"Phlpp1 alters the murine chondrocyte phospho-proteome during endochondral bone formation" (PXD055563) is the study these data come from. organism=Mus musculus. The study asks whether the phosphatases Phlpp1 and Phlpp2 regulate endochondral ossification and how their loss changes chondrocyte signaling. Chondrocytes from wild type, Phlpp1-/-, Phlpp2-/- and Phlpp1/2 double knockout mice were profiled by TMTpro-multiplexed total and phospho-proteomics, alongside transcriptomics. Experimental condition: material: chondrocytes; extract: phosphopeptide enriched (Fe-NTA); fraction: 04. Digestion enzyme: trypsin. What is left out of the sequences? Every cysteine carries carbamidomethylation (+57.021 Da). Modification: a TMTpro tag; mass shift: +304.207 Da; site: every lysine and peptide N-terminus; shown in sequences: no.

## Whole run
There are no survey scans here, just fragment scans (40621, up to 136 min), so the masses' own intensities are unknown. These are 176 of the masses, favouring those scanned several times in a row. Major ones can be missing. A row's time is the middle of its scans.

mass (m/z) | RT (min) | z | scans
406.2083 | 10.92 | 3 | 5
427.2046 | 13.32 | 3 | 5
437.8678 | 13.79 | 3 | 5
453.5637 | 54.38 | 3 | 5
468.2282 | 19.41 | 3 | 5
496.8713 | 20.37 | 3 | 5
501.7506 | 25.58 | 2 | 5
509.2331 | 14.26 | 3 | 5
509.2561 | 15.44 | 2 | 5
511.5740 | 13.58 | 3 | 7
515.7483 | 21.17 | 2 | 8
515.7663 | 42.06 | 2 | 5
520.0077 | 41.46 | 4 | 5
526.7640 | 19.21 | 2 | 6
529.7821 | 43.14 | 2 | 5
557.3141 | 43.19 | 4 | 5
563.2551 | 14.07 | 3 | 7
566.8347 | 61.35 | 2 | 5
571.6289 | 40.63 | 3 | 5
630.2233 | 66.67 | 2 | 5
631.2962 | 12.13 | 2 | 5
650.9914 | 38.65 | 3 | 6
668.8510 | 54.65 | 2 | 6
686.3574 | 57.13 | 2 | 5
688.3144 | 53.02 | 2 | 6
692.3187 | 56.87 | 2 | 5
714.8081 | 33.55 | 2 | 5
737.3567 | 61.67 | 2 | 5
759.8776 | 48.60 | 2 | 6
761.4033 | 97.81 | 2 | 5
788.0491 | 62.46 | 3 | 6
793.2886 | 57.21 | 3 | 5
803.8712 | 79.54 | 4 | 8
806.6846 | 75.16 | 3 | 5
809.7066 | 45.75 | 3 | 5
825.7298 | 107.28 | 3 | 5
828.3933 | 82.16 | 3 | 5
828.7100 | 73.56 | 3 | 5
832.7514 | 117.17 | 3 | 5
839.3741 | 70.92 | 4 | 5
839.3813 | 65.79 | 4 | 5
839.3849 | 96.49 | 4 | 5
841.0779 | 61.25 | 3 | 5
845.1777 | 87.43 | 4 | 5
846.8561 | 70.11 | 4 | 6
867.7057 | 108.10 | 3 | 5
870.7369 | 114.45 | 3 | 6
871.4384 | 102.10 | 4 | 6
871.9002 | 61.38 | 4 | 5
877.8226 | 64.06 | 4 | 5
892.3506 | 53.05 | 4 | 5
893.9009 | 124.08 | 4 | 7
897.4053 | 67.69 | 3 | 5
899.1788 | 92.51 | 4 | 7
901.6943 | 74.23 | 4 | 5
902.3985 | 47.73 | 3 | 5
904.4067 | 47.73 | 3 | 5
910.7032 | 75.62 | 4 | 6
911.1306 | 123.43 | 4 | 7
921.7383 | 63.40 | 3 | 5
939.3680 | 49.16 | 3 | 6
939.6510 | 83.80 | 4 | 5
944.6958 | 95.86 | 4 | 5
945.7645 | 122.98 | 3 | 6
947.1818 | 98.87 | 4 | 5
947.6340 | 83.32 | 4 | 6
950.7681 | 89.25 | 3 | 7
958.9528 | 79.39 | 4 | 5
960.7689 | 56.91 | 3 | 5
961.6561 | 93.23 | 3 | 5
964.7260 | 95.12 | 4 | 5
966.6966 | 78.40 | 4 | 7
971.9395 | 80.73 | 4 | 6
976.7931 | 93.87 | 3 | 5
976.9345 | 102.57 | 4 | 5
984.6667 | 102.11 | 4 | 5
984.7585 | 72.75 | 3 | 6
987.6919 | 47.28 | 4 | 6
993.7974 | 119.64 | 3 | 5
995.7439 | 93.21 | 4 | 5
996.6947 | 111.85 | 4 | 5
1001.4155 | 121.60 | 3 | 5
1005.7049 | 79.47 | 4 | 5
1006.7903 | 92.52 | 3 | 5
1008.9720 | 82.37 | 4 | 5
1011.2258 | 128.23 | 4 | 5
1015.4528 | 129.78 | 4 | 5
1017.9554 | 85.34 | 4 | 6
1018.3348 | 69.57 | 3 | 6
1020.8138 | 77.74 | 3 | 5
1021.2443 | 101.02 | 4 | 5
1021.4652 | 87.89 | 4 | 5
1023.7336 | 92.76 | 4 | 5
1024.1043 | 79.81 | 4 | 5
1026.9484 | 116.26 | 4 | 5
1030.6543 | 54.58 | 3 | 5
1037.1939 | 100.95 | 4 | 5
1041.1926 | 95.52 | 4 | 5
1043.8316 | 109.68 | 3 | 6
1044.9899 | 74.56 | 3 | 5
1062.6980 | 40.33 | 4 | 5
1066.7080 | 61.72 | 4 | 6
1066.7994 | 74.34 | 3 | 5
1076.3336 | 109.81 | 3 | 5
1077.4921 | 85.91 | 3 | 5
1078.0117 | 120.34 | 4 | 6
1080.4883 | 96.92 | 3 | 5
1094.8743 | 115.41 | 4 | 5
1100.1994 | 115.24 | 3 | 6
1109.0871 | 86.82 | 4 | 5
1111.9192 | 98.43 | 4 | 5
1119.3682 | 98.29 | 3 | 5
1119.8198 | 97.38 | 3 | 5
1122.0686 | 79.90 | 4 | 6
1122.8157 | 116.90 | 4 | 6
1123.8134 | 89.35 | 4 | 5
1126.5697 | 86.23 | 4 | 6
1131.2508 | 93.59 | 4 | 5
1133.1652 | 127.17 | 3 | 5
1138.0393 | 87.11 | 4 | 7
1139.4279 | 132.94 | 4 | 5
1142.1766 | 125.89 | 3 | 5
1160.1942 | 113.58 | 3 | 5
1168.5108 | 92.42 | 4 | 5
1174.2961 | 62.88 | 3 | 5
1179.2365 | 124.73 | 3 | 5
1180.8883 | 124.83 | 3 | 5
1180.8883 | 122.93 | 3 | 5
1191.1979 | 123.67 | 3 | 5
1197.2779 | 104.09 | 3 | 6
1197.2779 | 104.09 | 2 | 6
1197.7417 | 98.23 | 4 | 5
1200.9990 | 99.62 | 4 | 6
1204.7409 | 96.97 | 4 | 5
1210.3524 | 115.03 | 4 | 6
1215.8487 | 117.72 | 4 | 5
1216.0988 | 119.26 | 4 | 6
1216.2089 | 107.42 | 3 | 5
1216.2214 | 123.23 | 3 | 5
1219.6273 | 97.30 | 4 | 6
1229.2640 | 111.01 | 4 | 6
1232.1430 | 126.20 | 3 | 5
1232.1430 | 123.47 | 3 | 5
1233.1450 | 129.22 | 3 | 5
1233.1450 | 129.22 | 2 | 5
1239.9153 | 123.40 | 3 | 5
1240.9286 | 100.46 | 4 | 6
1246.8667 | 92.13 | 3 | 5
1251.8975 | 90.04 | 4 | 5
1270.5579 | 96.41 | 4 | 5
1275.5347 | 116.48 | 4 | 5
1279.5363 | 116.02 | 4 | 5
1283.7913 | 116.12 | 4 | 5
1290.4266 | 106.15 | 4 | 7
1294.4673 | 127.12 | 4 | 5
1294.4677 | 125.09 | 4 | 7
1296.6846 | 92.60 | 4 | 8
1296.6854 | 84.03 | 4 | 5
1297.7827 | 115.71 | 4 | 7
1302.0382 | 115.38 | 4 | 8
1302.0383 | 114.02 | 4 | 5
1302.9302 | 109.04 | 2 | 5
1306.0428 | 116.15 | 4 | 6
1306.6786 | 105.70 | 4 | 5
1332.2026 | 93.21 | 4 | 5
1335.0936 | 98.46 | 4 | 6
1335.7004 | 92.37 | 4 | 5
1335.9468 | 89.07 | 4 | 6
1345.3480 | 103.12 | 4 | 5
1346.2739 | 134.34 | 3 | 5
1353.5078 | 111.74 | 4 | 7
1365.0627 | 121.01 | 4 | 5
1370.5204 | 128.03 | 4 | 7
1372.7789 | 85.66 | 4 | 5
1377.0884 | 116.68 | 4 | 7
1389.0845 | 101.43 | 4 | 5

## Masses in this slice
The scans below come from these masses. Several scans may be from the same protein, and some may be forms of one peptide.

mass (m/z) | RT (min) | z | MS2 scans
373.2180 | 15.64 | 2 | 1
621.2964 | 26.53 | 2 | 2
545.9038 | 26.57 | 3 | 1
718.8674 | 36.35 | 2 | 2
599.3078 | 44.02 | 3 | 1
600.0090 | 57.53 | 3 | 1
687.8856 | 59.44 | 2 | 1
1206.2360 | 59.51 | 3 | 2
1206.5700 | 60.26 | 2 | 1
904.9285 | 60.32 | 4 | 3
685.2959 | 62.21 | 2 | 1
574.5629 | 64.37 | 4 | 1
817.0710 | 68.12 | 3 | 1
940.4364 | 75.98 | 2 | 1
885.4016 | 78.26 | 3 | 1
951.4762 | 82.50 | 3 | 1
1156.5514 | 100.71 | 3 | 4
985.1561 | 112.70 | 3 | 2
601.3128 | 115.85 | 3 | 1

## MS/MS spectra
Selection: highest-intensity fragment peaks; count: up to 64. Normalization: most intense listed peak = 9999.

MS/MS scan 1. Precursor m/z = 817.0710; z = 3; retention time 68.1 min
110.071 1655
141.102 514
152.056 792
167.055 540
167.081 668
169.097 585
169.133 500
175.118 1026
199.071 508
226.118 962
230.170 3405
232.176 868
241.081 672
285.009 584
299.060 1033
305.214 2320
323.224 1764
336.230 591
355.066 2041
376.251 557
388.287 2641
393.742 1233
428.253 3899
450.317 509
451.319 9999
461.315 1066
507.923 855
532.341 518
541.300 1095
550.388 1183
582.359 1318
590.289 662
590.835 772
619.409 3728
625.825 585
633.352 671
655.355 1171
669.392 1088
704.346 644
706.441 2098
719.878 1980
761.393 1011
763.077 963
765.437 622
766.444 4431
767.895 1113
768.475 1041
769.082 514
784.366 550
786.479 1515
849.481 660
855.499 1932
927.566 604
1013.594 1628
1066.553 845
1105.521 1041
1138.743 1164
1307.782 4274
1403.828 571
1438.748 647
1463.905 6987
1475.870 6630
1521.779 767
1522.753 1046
Suggested sequence: RPLDS(+79.97)PEVEEM(+15.99)PSMK (high, 99%)
Protein: Transcription initiation factor TFIID subunit 3 (Taf3, Q5HZG4)
Assignments:
y1 451.319
y2 582.359
y3 669.392
y4 766.444
b1 461.315
b3 2+ 336.230
b4 786.479
b4 2+ 393.742
b7 2+ 590.289
b9 2+ 704.346
y5-CH4SO 849.481
b5-H3PO4 855.499
b5-H3PO4 2+ 428.253
b7-H3PO4 2+ 541.300
b8-H3PO4 2+ 590.835
b9-H3PO4 2+ 655.355
b10-H3PO4 1438.748
b10-H3PO4 2+ 719.878
tag ion 305.214

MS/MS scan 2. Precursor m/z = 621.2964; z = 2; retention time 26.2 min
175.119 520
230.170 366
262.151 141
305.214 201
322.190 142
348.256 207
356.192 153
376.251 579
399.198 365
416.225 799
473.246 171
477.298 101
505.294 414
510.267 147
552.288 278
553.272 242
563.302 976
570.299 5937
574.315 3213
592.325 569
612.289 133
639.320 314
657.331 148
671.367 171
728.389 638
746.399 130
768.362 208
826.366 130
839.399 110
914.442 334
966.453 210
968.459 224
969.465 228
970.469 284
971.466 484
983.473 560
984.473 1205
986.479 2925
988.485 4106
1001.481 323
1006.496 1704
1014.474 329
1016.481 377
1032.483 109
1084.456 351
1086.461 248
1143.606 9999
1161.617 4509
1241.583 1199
Suggested sequence: AES(+79.97)PGPGSR (high, 99%)
Protein: E3 ubiquitin-protein ligase MYCBP2 (Mycbp2, Q7TPH6)
Assignments:
y1 175.119
y2 262.151
y4 416.225
y5 473.246
y6 570.299
b1 376.251
b2 505.294
b5 826.366
y4-NH3 399.198
y6-H2O 552.288
y6-NH3 553.272
y7-H3PO4 639.320
y8-H3PO4 768.362
b3-H3PO4 574.315
b4-H3PO4 671.367
b5-H3PO4 728.389
a1 348.256
a2 477.298
precursor-H2O 2+ 612.289
precursor 1241.583
tag ion 305.214

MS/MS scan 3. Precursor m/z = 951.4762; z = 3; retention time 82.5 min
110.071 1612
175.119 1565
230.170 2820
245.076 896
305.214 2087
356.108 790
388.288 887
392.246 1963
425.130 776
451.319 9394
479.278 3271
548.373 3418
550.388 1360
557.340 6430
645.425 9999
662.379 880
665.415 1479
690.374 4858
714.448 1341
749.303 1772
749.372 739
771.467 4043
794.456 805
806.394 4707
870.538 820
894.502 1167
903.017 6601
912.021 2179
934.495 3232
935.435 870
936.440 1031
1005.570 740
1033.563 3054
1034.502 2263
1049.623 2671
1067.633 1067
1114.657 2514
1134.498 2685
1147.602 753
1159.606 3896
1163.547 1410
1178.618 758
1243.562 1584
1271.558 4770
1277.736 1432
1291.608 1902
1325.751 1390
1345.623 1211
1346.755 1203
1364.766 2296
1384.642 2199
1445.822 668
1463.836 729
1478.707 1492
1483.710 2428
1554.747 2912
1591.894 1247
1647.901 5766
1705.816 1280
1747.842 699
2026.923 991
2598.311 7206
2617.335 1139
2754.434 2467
Suggested sequence: KS(+79.97)QDVESVQEVEGPYWQR (high, 98%)
Protein: HEAT repeat-containing protein 1 (Heatr1, G3X9B1)
Assignments:
y1 175.119
y5 749.372
y6 806.394
y7 935.435
y8 1034.502
y9 1163.547
y10 1291.608
y14 1705.816
b4 1147.602
b4-H3PO4 1049.623
b6-H3PO4 1277.736
b7-H3PO4 1364.766
b8-H3PO4 1463.836
b9-H3PO4 1591.894
tag ion 305.214
y7 isotope 936.440

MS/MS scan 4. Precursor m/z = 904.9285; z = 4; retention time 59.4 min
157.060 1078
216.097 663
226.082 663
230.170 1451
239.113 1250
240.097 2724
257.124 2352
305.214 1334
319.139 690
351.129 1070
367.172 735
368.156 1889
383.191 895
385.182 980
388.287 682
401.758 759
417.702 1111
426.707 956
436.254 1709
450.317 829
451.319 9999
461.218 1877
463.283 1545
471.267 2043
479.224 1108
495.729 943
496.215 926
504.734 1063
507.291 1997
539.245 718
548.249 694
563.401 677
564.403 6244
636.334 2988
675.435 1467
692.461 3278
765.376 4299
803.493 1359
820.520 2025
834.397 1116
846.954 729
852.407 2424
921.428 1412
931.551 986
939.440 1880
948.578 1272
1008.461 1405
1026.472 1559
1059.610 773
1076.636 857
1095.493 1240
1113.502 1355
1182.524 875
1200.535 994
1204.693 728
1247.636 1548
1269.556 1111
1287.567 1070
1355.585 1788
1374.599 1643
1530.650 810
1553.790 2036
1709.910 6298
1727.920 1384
Suggested sequence: MAEESSSSSSSSS(+79.97)PTAATSQQQQQQQLK (low, 60%); MAEESSSSSSSS(+79.97)SPTAATSQQQQQQQLK (very low, 15%); MAEESSSSSSSSSPTAATS(+79.97)QQQQQQQLK (very low, 10%); MAEESSSSSSSSSPT(+79.97)AATSQQQQQQQLK (very low, 5%)
Same sequence; the site is what is uncertain.
Protein: Cullin-4B (Cul4b, A2A432)
Assignments (top candidate):
y1 451.319
y2 564.403
y3 692.461
y4 820.520
y5 948.578
y6 1076.636
y7 1204.693
b1 436.254
b2 507.291
b3 636.334
b4 765.376
b5 852.407
b6 939.440
b7 1026.472
b8 1113.502
b9 1200.535
b10 1287.567
b11 1374.599
y3-NH3 675.435
y4-NH3 803.493
y5-NH3 931.551
y6-NH3 1059.610
b5-H2O 834.397
b6-H2O 921.428
b7-H2O 1008.461
b8-H2O 1095.493
b9-H2O 1182.524
b10-H2O 1269.556
b13-H3PO4 1530.650
internal SQ 216.097
internal QQ 257.124
internal QQQ 385.182
tag ion 305.214

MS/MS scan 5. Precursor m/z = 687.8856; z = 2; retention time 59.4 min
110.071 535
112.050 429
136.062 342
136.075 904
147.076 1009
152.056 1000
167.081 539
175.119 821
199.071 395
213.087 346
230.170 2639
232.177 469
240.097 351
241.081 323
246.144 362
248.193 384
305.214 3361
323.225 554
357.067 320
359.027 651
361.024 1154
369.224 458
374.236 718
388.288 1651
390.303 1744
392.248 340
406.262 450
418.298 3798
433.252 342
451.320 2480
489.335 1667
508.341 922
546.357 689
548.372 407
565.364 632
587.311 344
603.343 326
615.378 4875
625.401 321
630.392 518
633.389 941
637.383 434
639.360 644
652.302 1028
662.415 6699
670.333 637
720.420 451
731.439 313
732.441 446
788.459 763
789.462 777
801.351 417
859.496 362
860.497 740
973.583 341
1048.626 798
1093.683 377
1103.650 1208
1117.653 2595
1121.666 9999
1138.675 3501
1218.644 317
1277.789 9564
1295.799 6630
Suggested sequence: LAGS(+79.97)PGGK (high, 99%)
Protein: HEAT repeat-containing protein 5A (Heatr5a, Q5PRF0)
Assignments:
y1 451.320
y2 508.341
y3 565.364
y4 662.415
b1 418.298
b2 489.335
b3 546.357
y5-H3PO4 731.439
y6-H3PO4 788.459
y7-H3PO4 859.496
b4-H3PO4 615.378
a1 390.303
tag ion 305.214
y6-H3PO4 isotope 789.462

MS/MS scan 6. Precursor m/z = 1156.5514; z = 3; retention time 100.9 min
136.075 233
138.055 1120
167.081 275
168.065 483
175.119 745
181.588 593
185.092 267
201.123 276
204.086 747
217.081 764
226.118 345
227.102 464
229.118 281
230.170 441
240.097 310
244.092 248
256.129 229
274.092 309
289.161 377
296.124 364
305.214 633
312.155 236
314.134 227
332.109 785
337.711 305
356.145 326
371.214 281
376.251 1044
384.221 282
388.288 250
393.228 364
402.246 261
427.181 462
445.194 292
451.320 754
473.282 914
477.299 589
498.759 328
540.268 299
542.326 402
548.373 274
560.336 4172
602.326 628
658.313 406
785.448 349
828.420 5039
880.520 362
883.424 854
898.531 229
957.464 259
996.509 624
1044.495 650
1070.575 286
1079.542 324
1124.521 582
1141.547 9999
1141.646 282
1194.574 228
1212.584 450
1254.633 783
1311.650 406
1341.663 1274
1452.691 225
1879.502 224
Suggested sequence: ATT(+79.97)PQLTDVSEDLDQQSLPSEPEEALNR (high, 98%)
Protein: Reticulophagy regulator 2 (Retreg2, Q6NS82)
Assignments:
y1 175.119
y2 289.161
y3 402.246
y4 473.282
y5 602.326
y7 828.420
y8 957.464
y9 1044.495
y10 1141.547
y11 1254.633
y12 1341.663
b1 376.251
b2 477.299
b3 658.313
b5 883.424
b6 996.509
b8 1212.584
b9 1311.650
y10-NH3 1124.521
y13-NH3 1452.691
b3-H3PO4 560.336
b5-H3PO4 785.448
b6-H3PO4 898.531
b7-H2O 1079.542
b8-H2O 1194.574
internal PS-H2O 167.081
internal PS 185.092
internal SL 201.123
internal TD 217.081
internal PQ 226.118
internal EP 227.102
internal DL 229.118
internal DQ 244.092
internal PSE-H2O 296.124
internal PSE 314.134
internal SED 332.109
internal EPE 356.145
internal PEEA 427.181
internal SEDL 445.194
internal PEEAL 540.268
tag ion 305.214

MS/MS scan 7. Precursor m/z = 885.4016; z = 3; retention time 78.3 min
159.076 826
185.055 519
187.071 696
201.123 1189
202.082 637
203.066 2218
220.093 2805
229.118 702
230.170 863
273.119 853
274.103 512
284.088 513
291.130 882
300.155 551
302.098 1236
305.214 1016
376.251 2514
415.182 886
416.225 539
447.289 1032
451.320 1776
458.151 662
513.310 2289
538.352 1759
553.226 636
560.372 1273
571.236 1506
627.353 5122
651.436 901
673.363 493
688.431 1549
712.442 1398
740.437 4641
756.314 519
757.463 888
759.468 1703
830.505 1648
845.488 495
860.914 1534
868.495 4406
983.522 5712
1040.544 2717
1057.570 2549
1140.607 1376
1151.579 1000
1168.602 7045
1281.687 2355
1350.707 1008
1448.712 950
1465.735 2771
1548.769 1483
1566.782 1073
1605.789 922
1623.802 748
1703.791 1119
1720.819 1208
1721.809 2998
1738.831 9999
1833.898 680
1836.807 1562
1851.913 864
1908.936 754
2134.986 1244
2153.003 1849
Suggested sequence: AHNLQDGQLS(+79.97)DTGDLGEDIASN (medium, 70%); AHNLQDGQLSDT(+79.97)GDLGEDIASN (very low, 25%)
Same sequence; the site is what is uncertain.
Protein: Kinesin-like protein KIF21A (Kif21a, Q9QXL2)
Assignments (top candidate):
y2 220.093
y3 291.130
b1 376.251
b2 513.310
b3 627.353
b4 740.437
b5 868.495
b6 983.522
b7 1040.544
b8 1168.602
b9 1281.687
b14 1836.807
y2-H2O 202.082
y2-NH3 203.066
y3-H2O 273.119
y3-NH3 274.103
b8-NH3 1151.579
b10-H3PO4 1350.707
b11-H3PO4 1465.735
b12-H3PO4 1566.782
b13-H3PO4 1623.802
b14-H3PO4 1738.831
b15-H3PO4 1851.913
b16-H3PO4 1908.936
b18-H3PO4 2153.003
a4 712.442
a8 1140.607
internal TG 159.076
internal GE 187.071
internal DL-CO 201.123
internal DL 229.118
internal GED-H2O 284.088
internal LGE 300.155
internal GED 302.098
internal DLGE 415.182
tag ion 305.214

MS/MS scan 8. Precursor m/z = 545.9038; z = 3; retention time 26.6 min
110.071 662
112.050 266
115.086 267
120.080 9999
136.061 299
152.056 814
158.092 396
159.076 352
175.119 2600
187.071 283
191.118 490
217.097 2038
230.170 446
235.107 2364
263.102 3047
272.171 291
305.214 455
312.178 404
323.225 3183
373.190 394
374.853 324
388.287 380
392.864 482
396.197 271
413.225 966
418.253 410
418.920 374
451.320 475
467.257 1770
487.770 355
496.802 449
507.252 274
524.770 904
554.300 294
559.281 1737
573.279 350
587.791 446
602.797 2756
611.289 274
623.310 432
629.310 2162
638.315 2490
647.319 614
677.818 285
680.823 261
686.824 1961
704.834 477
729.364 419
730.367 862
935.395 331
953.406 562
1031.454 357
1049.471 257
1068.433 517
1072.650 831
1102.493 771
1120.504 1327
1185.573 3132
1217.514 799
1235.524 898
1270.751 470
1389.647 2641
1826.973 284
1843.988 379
Suggested sequence: FDASS(+79.97)DSETHR (very low, 35%); FDAS(+79.97)SDSETHR (very low, 25%); other (low, 40%)
Same sequence; the site is what is uncertain.
Protein: Centrosomal protein of 97 kDa (Cep97, Q9CZ62), if the peptide is right
Assignments (top candidate):
y1 175.119
y2 312.178
y3 413.225
y5 629.310
y1-NH3 158.092
y3-NH3 396.197
y5-H2O 611.289
H immonium 110.071
F immonium 120.080
tag ion 305.214

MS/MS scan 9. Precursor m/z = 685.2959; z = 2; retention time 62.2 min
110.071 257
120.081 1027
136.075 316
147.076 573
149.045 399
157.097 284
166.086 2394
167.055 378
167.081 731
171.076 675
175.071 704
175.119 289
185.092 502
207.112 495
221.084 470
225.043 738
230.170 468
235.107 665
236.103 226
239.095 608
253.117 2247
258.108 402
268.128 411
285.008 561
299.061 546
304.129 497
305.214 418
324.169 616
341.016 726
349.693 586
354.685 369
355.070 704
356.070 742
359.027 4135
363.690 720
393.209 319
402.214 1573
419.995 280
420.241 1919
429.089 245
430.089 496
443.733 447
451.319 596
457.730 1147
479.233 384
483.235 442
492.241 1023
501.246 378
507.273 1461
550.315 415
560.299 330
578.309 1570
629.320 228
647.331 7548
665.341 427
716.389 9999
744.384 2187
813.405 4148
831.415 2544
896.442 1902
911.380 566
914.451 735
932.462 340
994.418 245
Suggested sequence: DSAS(+79.97)PSTSSF (fairly high, 90%); DSASPS(+79.97)TSSF (very low, 5%)
Same sequence; the site is what is uncertain.
Protein: Cullin-4B (Cul4b, A2A432)
Assignments (top candidate):
y1 166.086
y2 253.117
b1 420.241
b2 507.273
b3 578.309
y2-H2O 235.107
b3-H2O 560.299
b4-H3PO4 647.331
b5-H3PO4 744.384
b6-H3PO4 831.415
b6-H2O 911.380
b7-H3PO4 932.462
a3 550.315
F immonium 120.081
tag ion 305.214

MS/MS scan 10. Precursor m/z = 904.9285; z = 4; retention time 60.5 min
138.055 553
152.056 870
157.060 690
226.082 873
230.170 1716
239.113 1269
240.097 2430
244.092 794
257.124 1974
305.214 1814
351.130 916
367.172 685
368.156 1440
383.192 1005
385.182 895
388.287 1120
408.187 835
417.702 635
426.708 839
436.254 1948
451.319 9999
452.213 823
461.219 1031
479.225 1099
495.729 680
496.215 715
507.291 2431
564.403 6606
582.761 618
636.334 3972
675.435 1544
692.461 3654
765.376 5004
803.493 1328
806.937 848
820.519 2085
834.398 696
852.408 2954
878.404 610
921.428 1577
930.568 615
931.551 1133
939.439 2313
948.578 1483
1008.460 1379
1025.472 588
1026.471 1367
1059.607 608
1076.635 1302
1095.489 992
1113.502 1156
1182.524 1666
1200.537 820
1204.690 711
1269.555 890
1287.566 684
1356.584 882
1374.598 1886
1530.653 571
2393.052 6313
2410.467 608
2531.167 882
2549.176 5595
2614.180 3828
Suggested sequence: MAEESSSSSSSSS(+79.97)PTAATSQQQQQQQLK (medium, 65%); MAEESSSSSSSS(+79.97)SPTAATSQQQQQQQLK (very low, 10%); MAEESSSSSSSSSPTAATS(+79.97)QQQQQQQLK (very low, 10%); MAEESSSSSSSSSPT(+79.97)AATSQQQQQQQLK (very low, 5%)
Same sequence; the site is what is uncertain.
Protein: Cullin-4B (Cul4b, A2A432)
Assignments (top candidate):
y1 451.319
y2 564.403
y3 692.461
y4 820.519
y5 948.578
y6 1076.635
y7 1204.690
b1 436.254
b2 507.291
b3 636.334
b4 765.376
b5 852.408
b6 939.439
b7 1026.471
b8 1113.502
b9 1200.537
b10 1287.566
b11 1374.598
y3-NH3 675.435
y4-NH3 803.493
y5-NH3 931.551
y6-NH3 1059.607
b5-H2O 834.398
b6-H2O 921.428
b7-H2O 1008.460
b8-H2O 1095.489
b9-H2O 1182.524
b10-H2O 1269.555
b11-H2O 1356.584
b13-H3PO4 1530.653
internal QQ 257.124
internal QQQ 385.182
tag ion 305.214

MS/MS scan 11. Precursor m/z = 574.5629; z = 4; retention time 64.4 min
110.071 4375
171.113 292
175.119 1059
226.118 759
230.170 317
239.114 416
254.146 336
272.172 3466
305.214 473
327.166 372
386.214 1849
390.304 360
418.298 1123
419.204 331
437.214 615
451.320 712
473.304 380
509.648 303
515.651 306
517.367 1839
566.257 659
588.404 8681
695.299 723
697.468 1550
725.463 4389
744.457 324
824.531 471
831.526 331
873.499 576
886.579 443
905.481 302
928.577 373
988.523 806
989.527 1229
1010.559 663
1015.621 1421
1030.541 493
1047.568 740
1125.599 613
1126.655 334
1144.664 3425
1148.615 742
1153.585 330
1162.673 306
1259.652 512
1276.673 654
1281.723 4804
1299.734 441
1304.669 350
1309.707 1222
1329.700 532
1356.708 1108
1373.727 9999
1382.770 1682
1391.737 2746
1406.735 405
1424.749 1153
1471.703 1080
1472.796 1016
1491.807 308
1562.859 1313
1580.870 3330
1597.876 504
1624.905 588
Suggested sequence: IVAHVPQTPVRPET(+79.97)PNR (medium, 75%); IVAHVPQT(+79.97)PVRPETPNR (very low, 20%)
Same sequence; the site is what is uncertain.
Protein: Transcription initiation factor TFIID subunit 3 (Taf3, Q5HZG4)
Assignments (top candidate):
y1 175.119
y3 386.214
y12 1471.703
b1 418.298
b2 517.367
b3 588.404
b4 725.463
b5 824.531
y9-H3PO4 1047.568
y10-H3PO4 1148.615
y11-H3PO4 1276.673
y12-H3PO4 1373.727
y13-H3PO4 1472.796
a1 390.304
a4 697.468
internal VA 171.113
internal PQ 226.118
internal PQT 327.166
H immonium 110.071
tag ion 305.214

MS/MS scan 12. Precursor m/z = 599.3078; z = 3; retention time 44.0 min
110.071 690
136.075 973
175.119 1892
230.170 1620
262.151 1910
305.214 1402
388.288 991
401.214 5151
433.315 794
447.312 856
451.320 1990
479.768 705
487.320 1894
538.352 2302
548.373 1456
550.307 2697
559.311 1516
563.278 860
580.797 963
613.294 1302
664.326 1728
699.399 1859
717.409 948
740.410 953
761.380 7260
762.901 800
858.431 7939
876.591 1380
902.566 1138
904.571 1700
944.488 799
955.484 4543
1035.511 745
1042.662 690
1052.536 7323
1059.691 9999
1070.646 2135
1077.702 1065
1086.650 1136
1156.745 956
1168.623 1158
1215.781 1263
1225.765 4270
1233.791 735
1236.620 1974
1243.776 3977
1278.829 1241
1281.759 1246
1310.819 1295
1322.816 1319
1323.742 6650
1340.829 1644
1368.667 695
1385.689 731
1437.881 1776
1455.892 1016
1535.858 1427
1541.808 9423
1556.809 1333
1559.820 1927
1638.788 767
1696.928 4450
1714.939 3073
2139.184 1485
Suggested sequence: ALRS(+79.97)EDSDSK (fairly high, 90%)
Protein: Ribosomal oxygenase 1 (Riox1, Q9JJF3)
Assignments:
y1 451.320
y2 538.352
y4 740.410
b6-H3PO4 2+ 479.768
b8-H3PO4 2+ 580.797
tag ion 305.214

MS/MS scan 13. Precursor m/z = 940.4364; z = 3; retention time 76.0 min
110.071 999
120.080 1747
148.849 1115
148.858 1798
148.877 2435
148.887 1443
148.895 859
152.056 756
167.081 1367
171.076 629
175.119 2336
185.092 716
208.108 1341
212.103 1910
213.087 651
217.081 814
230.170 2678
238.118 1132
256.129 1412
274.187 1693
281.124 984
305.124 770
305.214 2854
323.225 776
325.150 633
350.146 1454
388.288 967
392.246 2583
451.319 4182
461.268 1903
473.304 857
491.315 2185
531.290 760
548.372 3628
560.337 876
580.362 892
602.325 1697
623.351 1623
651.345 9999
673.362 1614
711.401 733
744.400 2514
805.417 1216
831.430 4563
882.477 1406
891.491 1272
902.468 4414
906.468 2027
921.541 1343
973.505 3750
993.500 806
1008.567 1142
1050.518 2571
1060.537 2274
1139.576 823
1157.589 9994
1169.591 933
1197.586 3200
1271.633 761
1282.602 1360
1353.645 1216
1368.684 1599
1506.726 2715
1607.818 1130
Suggested sequence: SVCPGTSGFSS(+79.97)PNPSAASAAAQEVR (medium, 80%); SVCPGTSGFS(+79.97)SPNPSAASAAAQEVR (very low, 20%)
Same sequence; the site is what is uncertain.
Protein: Cullin-4B (Cul4b, A2A432)
Assignments (top candidate):
y1 175.119
y2 274.187
y4 531.290
y5 602.325
y6 673.362
y7 744.400
y8 831.430
y9 902.468
y10 973.505
y11 1060.537
y12 1157.589
y13 1271.633
y14 1368.684
b1 392.246
b2 491.315
b3 651.345
b5 805.417
b6 906.468
b7 993.500
b8 1050.518
b9 1197.586
y12-H2O 1139.576
b2-H2O 473.304
b11-H3PO4 1353.645
a3 623.351
a9 1169.591
internal PS-H2O 167.081
internal PS 185.092
internal PN 212.103
internal PGT-H2O 238.118
internal PGT 256.129
F immonium 120.080
tag ion 305.214

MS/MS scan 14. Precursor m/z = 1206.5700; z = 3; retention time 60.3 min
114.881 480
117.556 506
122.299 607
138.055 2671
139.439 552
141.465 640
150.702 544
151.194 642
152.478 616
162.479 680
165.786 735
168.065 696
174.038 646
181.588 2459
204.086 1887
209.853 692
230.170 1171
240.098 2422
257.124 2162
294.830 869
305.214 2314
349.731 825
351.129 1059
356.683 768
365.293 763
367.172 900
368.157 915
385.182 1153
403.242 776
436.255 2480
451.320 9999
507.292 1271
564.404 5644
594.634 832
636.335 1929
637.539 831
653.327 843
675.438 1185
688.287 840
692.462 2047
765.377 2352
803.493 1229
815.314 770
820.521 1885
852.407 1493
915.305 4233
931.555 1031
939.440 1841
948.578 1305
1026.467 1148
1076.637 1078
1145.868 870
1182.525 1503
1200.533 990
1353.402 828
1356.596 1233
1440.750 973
Suggested sequence: MAEESSSSSSSSS(+79.97)PTAATSQQQQQQQLK picked at isotope +1 (low, 40%); MAEESSSSSSS(+79.97)SSPTAATSQQQQQQQLK picked at isotope +1 (very low, 20%); MAEESSSSSS(+79.97)SSSPTAATSQQQQQQQLK picked at isotope +1 (very low, 10%); MAEESSSSSSSSSPTAATS(+79.97)QQQQQQQLK picked at isotope +1 (very low, 10%); other (very low, 20%)
Same sequence; the site is what is uncertain.
Protein: Cullin-4B (Cul4b, A2A432), if the peptide is right
Assignments (top candidate):
y1 451.320
y2 564.404
y3 692.462
y4 820.521
y5 948.578
y6 1076.637
b1 436.255
b2 507.292
b3 636.335
b4 765.377
b5 852.407
b6 939.440
b7 1026.467
b9 1200.533
y3-NH3 675.438
y4-NH3 803.493
y5-NH3 931.555
b9-H2O 1182.525
b11-H2O 1356.596
internal QQ 257.124
internal QQQ 385.182
tag ion 305.214

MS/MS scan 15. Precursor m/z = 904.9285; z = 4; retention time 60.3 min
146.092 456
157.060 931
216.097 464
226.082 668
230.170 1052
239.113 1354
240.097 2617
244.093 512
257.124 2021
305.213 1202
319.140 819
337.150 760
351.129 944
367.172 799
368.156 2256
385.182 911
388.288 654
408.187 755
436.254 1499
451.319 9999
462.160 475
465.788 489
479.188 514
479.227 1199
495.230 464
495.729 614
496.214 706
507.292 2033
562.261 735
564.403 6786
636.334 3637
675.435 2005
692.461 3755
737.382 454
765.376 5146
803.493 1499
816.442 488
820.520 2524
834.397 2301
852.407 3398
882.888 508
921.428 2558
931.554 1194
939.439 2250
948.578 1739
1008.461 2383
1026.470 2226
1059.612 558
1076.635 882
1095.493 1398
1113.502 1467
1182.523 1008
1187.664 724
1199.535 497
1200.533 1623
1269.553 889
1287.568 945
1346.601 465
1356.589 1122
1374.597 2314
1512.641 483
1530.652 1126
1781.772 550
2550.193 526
Suggested sequence: MAEESSSSSSSSS(+79.97)PTAATSQQQQQQQLK (medium, 65%); MAEESSSSSSSS(+79.97)SPTAATSQQQQQQQLK (very low, 10%); MAEESSSSSSSSSPTAATS(+79.97)QQQQQQQLK (very low, 10%); MAEESSSSSSSSSPT(+79.97)AATSQQQQQQQLK (very low, 5%)
Same sequence; the site is what is uncertain.
Protein: Cullin-4B (Cul4b, A2A432)
Assignments (top candidate):
y1 451.319
y2 564.403
y3 692.461
y4 820.520
y5 948.578
y6 1076.635
b1 436.254
b2 507.292
b3 636.334
b4 765.376
b5 852.407
b6 939.439
b7 1026.470
b8 1113.502
b9 1200.533
b10 1287.568
b11 1374.597
y3-NH3 675.435
y4-NH3 803.493
y5-NH3 931.554
y6-NH3 1059.612
y7-NH3 1187.664
y11-NH3 2+ 816.442
b5-H2O 834.397
b6-H2O 921.428
b7-H2O 1008.461
b8-H2O 1095.493
b9-H2O 1182.523
b10-H2O 1269.553
b11-H2O 1356.589
b13-H3PO4 1530.652
a4 737.382
a11 1346.601
internal SQ 216.097
internal QQ 257.124
internal QQQ 385.182
tag ion 305.213

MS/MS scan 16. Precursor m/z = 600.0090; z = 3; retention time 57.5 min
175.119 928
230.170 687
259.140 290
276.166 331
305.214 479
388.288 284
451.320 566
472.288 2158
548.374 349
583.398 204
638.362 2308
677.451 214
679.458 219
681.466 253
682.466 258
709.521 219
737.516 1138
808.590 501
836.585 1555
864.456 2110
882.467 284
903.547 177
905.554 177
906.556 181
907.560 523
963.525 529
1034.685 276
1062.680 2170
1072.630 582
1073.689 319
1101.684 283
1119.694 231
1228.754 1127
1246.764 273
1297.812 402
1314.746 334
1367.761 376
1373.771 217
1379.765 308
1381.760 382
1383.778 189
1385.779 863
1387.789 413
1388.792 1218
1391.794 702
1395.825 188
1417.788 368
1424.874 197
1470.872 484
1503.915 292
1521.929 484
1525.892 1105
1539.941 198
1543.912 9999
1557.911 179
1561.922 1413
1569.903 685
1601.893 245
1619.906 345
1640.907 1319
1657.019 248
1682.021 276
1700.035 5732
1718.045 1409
Suggested sequence: KVPEPS(+79.97)PVTR (high, 99%)
Protein: Kinesin-like protein KIF21A (Kif21a, Q9QXL2)
Assignments:
y1 175.119
y2 276.166
y4 472.288
b1 737.516
b2 836.585
b4 1062.680
y2-NH3 259.140
y6-H3PO4 638.362
y8-H3PO4 864.456
y9-H3PO4 963.525
b6-H3PO4 1228.754
b8-H3PO4 1424.874
a1 709.521
a2 808.590
a4 1034.685
tag ion 305.214

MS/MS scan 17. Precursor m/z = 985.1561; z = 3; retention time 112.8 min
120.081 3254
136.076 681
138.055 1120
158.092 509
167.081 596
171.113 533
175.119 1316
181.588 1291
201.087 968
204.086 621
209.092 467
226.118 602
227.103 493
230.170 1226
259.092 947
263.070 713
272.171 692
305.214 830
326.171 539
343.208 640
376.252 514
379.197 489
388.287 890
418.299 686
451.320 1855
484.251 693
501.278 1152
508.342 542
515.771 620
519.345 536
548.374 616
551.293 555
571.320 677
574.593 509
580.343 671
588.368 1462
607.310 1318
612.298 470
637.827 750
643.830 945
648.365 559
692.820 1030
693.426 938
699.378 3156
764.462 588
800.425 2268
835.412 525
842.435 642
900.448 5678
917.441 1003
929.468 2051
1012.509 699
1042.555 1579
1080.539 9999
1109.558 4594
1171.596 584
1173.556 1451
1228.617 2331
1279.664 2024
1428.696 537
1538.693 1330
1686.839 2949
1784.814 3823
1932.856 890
Suggested sequence: TLS(+79.97)PSEEAQGLLGLPSM(+15.99)AAEVEAPR (medium, 80%); TLSPS(+79.97)EEAQGLLGLPSM(+15.99)AAEVEAPR (very low, 5%)
Same sequence; the site is what is uncertain.
Protein: 3',5'-cyclic-AMP phosphodiesterase 4A (Pde4a, O89084)
Assignments (top candidate):
y1 175.119
y2 272.171
y3 343.208
y5 571.320
y8 842.435
y11 1173.556
b2 519.345
y1-NH3 158.092
y10-CH4SO 1012.509
y11-CH4SO 1109.558
y13-CH4SO 1279.664
b3-H3PO4 588.368
tag ion 305.214

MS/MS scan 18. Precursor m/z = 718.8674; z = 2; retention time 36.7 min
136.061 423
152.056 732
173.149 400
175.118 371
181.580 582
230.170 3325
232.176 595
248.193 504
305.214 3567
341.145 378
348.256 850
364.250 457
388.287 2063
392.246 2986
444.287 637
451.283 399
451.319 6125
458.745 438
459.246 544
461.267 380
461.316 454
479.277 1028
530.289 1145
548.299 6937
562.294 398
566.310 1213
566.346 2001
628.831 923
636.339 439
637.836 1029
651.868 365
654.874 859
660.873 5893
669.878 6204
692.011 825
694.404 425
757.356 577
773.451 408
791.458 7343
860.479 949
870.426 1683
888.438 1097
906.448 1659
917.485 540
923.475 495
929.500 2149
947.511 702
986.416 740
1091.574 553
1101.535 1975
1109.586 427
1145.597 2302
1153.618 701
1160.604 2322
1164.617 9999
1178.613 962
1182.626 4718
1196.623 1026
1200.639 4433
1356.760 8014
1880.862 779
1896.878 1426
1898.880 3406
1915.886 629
Suggested sequence: SSS(+79.97)PQDK (high, 99%)
Protein: E3 ubiquitin-protein ligase MYCBP2 (Mycbp2, Q7TPH6)
Assignments:
y1 451.319
y2 566.346
y3 694.404
y4 791.458
b1 392.246
b2 479.277
b6 986.416
y4-H2O 773.451
y5-H3PO4 860.479
y6-H3PO4 947.511
b2-H2O 461.267
b3-H3PO4 548.299
b6-H3PO4 888.438
a1 364.250
a2 451.283
precursor-H3PO4 2+ 669.878
internal PQD 341.145
tag ion 305.214

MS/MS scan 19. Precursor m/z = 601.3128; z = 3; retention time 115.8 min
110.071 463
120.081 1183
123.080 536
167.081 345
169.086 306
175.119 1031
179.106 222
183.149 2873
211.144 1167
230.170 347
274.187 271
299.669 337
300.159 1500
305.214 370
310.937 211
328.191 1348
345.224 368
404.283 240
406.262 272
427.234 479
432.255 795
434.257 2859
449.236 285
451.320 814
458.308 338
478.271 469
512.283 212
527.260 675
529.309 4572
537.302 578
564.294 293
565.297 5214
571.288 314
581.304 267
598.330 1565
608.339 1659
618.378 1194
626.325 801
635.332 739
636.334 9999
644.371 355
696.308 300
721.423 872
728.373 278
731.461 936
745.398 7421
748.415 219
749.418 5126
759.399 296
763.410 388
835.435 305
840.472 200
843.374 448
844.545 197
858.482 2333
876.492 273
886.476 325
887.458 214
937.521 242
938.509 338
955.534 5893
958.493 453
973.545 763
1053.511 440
Suggested sequence: EMALPLFS(+79.97)PSAVR (high, 99%)
Protein: Transcription initiation factor TFIID subunit 3 (Taf3, Q5HZG4)
Assignments:
y1 175.119
y2 274.187
y3 345.224
y4 432.255
y5 529.309
y6 696.308
y7 843.374
y9 1053.511
y9 2+ 527.260
b1 434.257
b2 565.297
b3 636.334
b4 749.418
y5-NH3 512.283
y6-H3PO4 598.330
y6-H3PO4 2+ 299.669
y7-H3PO4 745.398
y8-H3PO4 858.482
y9-H3PO4 955.534
y9-H3PO4 2+ 478.271
a1 406.262
a2 537.302
a3 608.339
a4 721.423
internal LP-CO 183.149
internal LP 211.144
F immonium 120.081
tag ion 305.214

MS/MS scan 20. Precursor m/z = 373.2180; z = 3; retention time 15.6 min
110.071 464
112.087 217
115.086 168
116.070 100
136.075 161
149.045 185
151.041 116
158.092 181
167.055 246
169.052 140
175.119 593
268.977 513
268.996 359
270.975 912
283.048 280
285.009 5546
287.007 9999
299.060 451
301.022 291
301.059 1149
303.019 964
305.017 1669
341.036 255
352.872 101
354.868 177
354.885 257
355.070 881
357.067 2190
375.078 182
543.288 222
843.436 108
Suggested sequence: GGRPEAAR (fairly high, 90%)
Protein: Integrin, alpha 10 (Itga10, E9Q6R1)
Assignments:
y1 175.119
y5 543.288
y1-NH3 158.092
R-NH3 immonium 112.087

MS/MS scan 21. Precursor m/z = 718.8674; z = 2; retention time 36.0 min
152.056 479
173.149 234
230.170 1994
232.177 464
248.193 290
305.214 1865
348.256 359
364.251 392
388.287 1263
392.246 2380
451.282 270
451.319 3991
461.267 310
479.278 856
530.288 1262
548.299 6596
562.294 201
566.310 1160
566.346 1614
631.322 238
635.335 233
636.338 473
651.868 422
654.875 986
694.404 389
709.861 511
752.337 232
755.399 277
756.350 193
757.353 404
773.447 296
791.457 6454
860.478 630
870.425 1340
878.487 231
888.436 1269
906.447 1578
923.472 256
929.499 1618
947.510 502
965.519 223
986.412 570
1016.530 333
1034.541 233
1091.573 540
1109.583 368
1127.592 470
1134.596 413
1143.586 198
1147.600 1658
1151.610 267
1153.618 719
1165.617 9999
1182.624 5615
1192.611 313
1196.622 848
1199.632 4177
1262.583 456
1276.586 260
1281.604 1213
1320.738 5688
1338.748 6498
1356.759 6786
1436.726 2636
The same precursor as scan 18. Shared peaks include that scan's b1, b2, b6, y1, y2, y3 and y4.
Suggested sequence: SSS(+79.97)PQDK (high, 98%)
Protein: E3 ubiquitin-protein ligase MYCBP2 (Mycbp2, Q7TPH6)
Assignments:
y1 451.319
y2 566.346
y3 694.404
y4 791.457
b1 392.246
b2 479.278
b6 986.412
y4-H2O 773.447
y5-H3PO4 860.478
y6-H3PO4 947.510
b2-H2O 461.267
b3-H3PO4 548.299
b6-H3PO4 888.436
a1 364.251
a2 451.282
precursor-H2O 2+ 709.861
precursor 1436.726
tag ion 305.214

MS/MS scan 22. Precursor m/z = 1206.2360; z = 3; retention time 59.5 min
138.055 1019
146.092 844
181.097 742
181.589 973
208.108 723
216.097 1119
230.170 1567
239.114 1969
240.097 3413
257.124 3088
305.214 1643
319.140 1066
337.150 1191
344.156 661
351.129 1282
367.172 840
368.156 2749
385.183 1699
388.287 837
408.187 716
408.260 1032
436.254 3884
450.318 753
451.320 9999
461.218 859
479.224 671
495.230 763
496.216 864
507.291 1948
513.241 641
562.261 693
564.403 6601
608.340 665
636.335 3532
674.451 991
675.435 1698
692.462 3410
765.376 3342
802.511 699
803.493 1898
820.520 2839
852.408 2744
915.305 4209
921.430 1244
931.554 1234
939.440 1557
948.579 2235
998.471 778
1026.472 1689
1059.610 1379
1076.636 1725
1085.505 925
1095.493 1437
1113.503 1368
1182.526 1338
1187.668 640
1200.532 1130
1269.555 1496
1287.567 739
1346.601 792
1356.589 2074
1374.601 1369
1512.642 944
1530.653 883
Suggested sequence: MAEESSSSSSSSS(+79.97)PTAATSQQQQQQQLK (medium, 65%); MAEESSSSSSSSSPTAATS(+79.97)QQQQQQQLK (very low, 10%); MAEESSSSSSSS(+79.97)SPTAATSQQQQQQQLK (very low, 10%); MAEESSSSSSSSSPTAAT(+79.97)SQQQQQQQLK (very low, 5%)
Same sequence; the site is what is uncertain.
Protein: Cullin-4B (Cul4b, A2A432)
Assignments (top candidate):
y1 451.320
y2 564.403
y3 692.462
y4 820.520
y5 948.579
y6 1076.636
b1 436.254
b2 507.291
b3 636.335
b4 765.376
b5 852.408
b6 939.440
b7 1026.472
b8 1113.503
b9 1200.532
b10 1287.567
b11 1374.601
y3-H2O 674.451
y3-NH3 675.435
y4-H2O 802.511
y4-NH3 803.493
y5-NH3 931.554
y6-NH3 1059.610
y7-NH3 1187.668
b6-H2O 921.430
b8-H2O 1095.493
b9-H2O 1182.526
b10-H2O 1269.555
b11-H2O 1356.589
b13-H3PO4 1530.653
a1 408.260
a3 608.340
a7 998.471
a8 1085.505
a11 1346.601
internal SQ 216.097
internal QQ 257.124
internal SQQ 344.156
internal QQQ 385.183
internal QQQQ 513.241
tag ion 305.214

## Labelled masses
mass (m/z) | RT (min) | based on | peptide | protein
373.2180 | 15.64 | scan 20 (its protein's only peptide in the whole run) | GGRPEAAR | Itga10 (rests on one peptide)
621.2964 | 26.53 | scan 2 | AES(+79.97)PGPGSR | Mycbp2
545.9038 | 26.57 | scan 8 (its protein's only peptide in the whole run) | FDASS(+79.97)DSETHR (only a guess) | Cep97, if the peptide is right (rests on one peptide)
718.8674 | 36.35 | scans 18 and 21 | SSS(+79.97)PQDK | Mycbp2
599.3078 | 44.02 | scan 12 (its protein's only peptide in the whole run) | ALRS(+79.97)EDSDSK | Riox1 (rests on one peptide)
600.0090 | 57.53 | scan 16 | KVPEPS(+79.97)PVTR | Kif21a
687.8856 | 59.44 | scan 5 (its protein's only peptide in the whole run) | LAGS(+79.97)PGGK | Heatr5a (rests on one peptide)
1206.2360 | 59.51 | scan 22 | MAEESSSSSSSSS(+79.97)PTAATSQQQQQQQLK (site uncertain) | Cul4b
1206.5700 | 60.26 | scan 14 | MAEESSSSSSSSS(+79.97)PTAATSQQQQQQQLK picked at isotope +1 (only a guess) | Cul4b, if the peptide is right
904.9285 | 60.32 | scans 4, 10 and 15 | MAEESSSSSSSSS(+79.97)PTAATSQQQQQQQLK (site uncertain) | Cul4b
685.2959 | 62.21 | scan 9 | DSAS(+79.97)PSTSSF (site uncertain) | Cul4b
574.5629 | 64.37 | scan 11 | IVAHVPQTPVRPET(+79.97)PNR (site uncertain) | Taf3
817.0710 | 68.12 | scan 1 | RPLDS(+79.97)PEVEEM(+15.99)PSMK | Taf3
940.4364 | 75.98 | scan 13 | SVCPGTSGFSS(+79.97)PNPSAASAAAQEVR (site uncertain) | Cul4b
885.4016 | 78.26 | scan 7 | AHNLQDGQLS(+79.97)DTGDLGEDIASN (site uncertain) | Kif21a
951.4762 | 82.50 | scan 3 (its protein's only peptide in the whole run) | KS(+79.97)QDVESVQEVEGPYWQR | Heatr1 (rests on one peptide)
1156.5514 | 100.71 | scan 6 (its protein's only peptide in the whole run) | ATT(+79.97)PQLTDVSEDLDQQSLPSEPEEALNR | Retreg2 (rests on one peptide)
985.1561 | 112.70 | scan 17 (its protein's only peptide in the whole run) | TLS(+79.97)PSEEAQGLLGLPSM(+15.99)AAEVEAPR (site uncertain) | Pde4a (rests on one peptide)
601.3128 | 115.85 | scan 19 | EMALPLFS(+79.97)PSAVR | Taf3

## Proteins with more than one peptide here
- Scans 1, 11 and 19: 3 peptides of Transcription initiation factor TFIID subunit 3 (Taf3, Q5HZG4). These scans cover residues 179-193, 326-342 and 662-674 of its 932 residues.
- Scans 2, 18 and 21: 2 peptides of E3 ubiquitin-protein ligase MYCBP2 (Mycbp2, Q7TPH6). These scans cover residues 2882-2890 and 2914-2920 of its 4749 residues.
- Scans 4, 9, 10, 13, 15 and 22: 3 peptides of Cullin-4B (Cul4b, A2A432). These scans cover residues 72-96, 146-155 and 188-215 of its 970 residues. Scan 14 may belong here too.
- Scans 7 and 16: 2 peptides of Kinesin-like protein KIF21A (Kif21a, Q9QXL2). These scans cover residues 1236-1245 and 1651-1672 of its 1672 residues.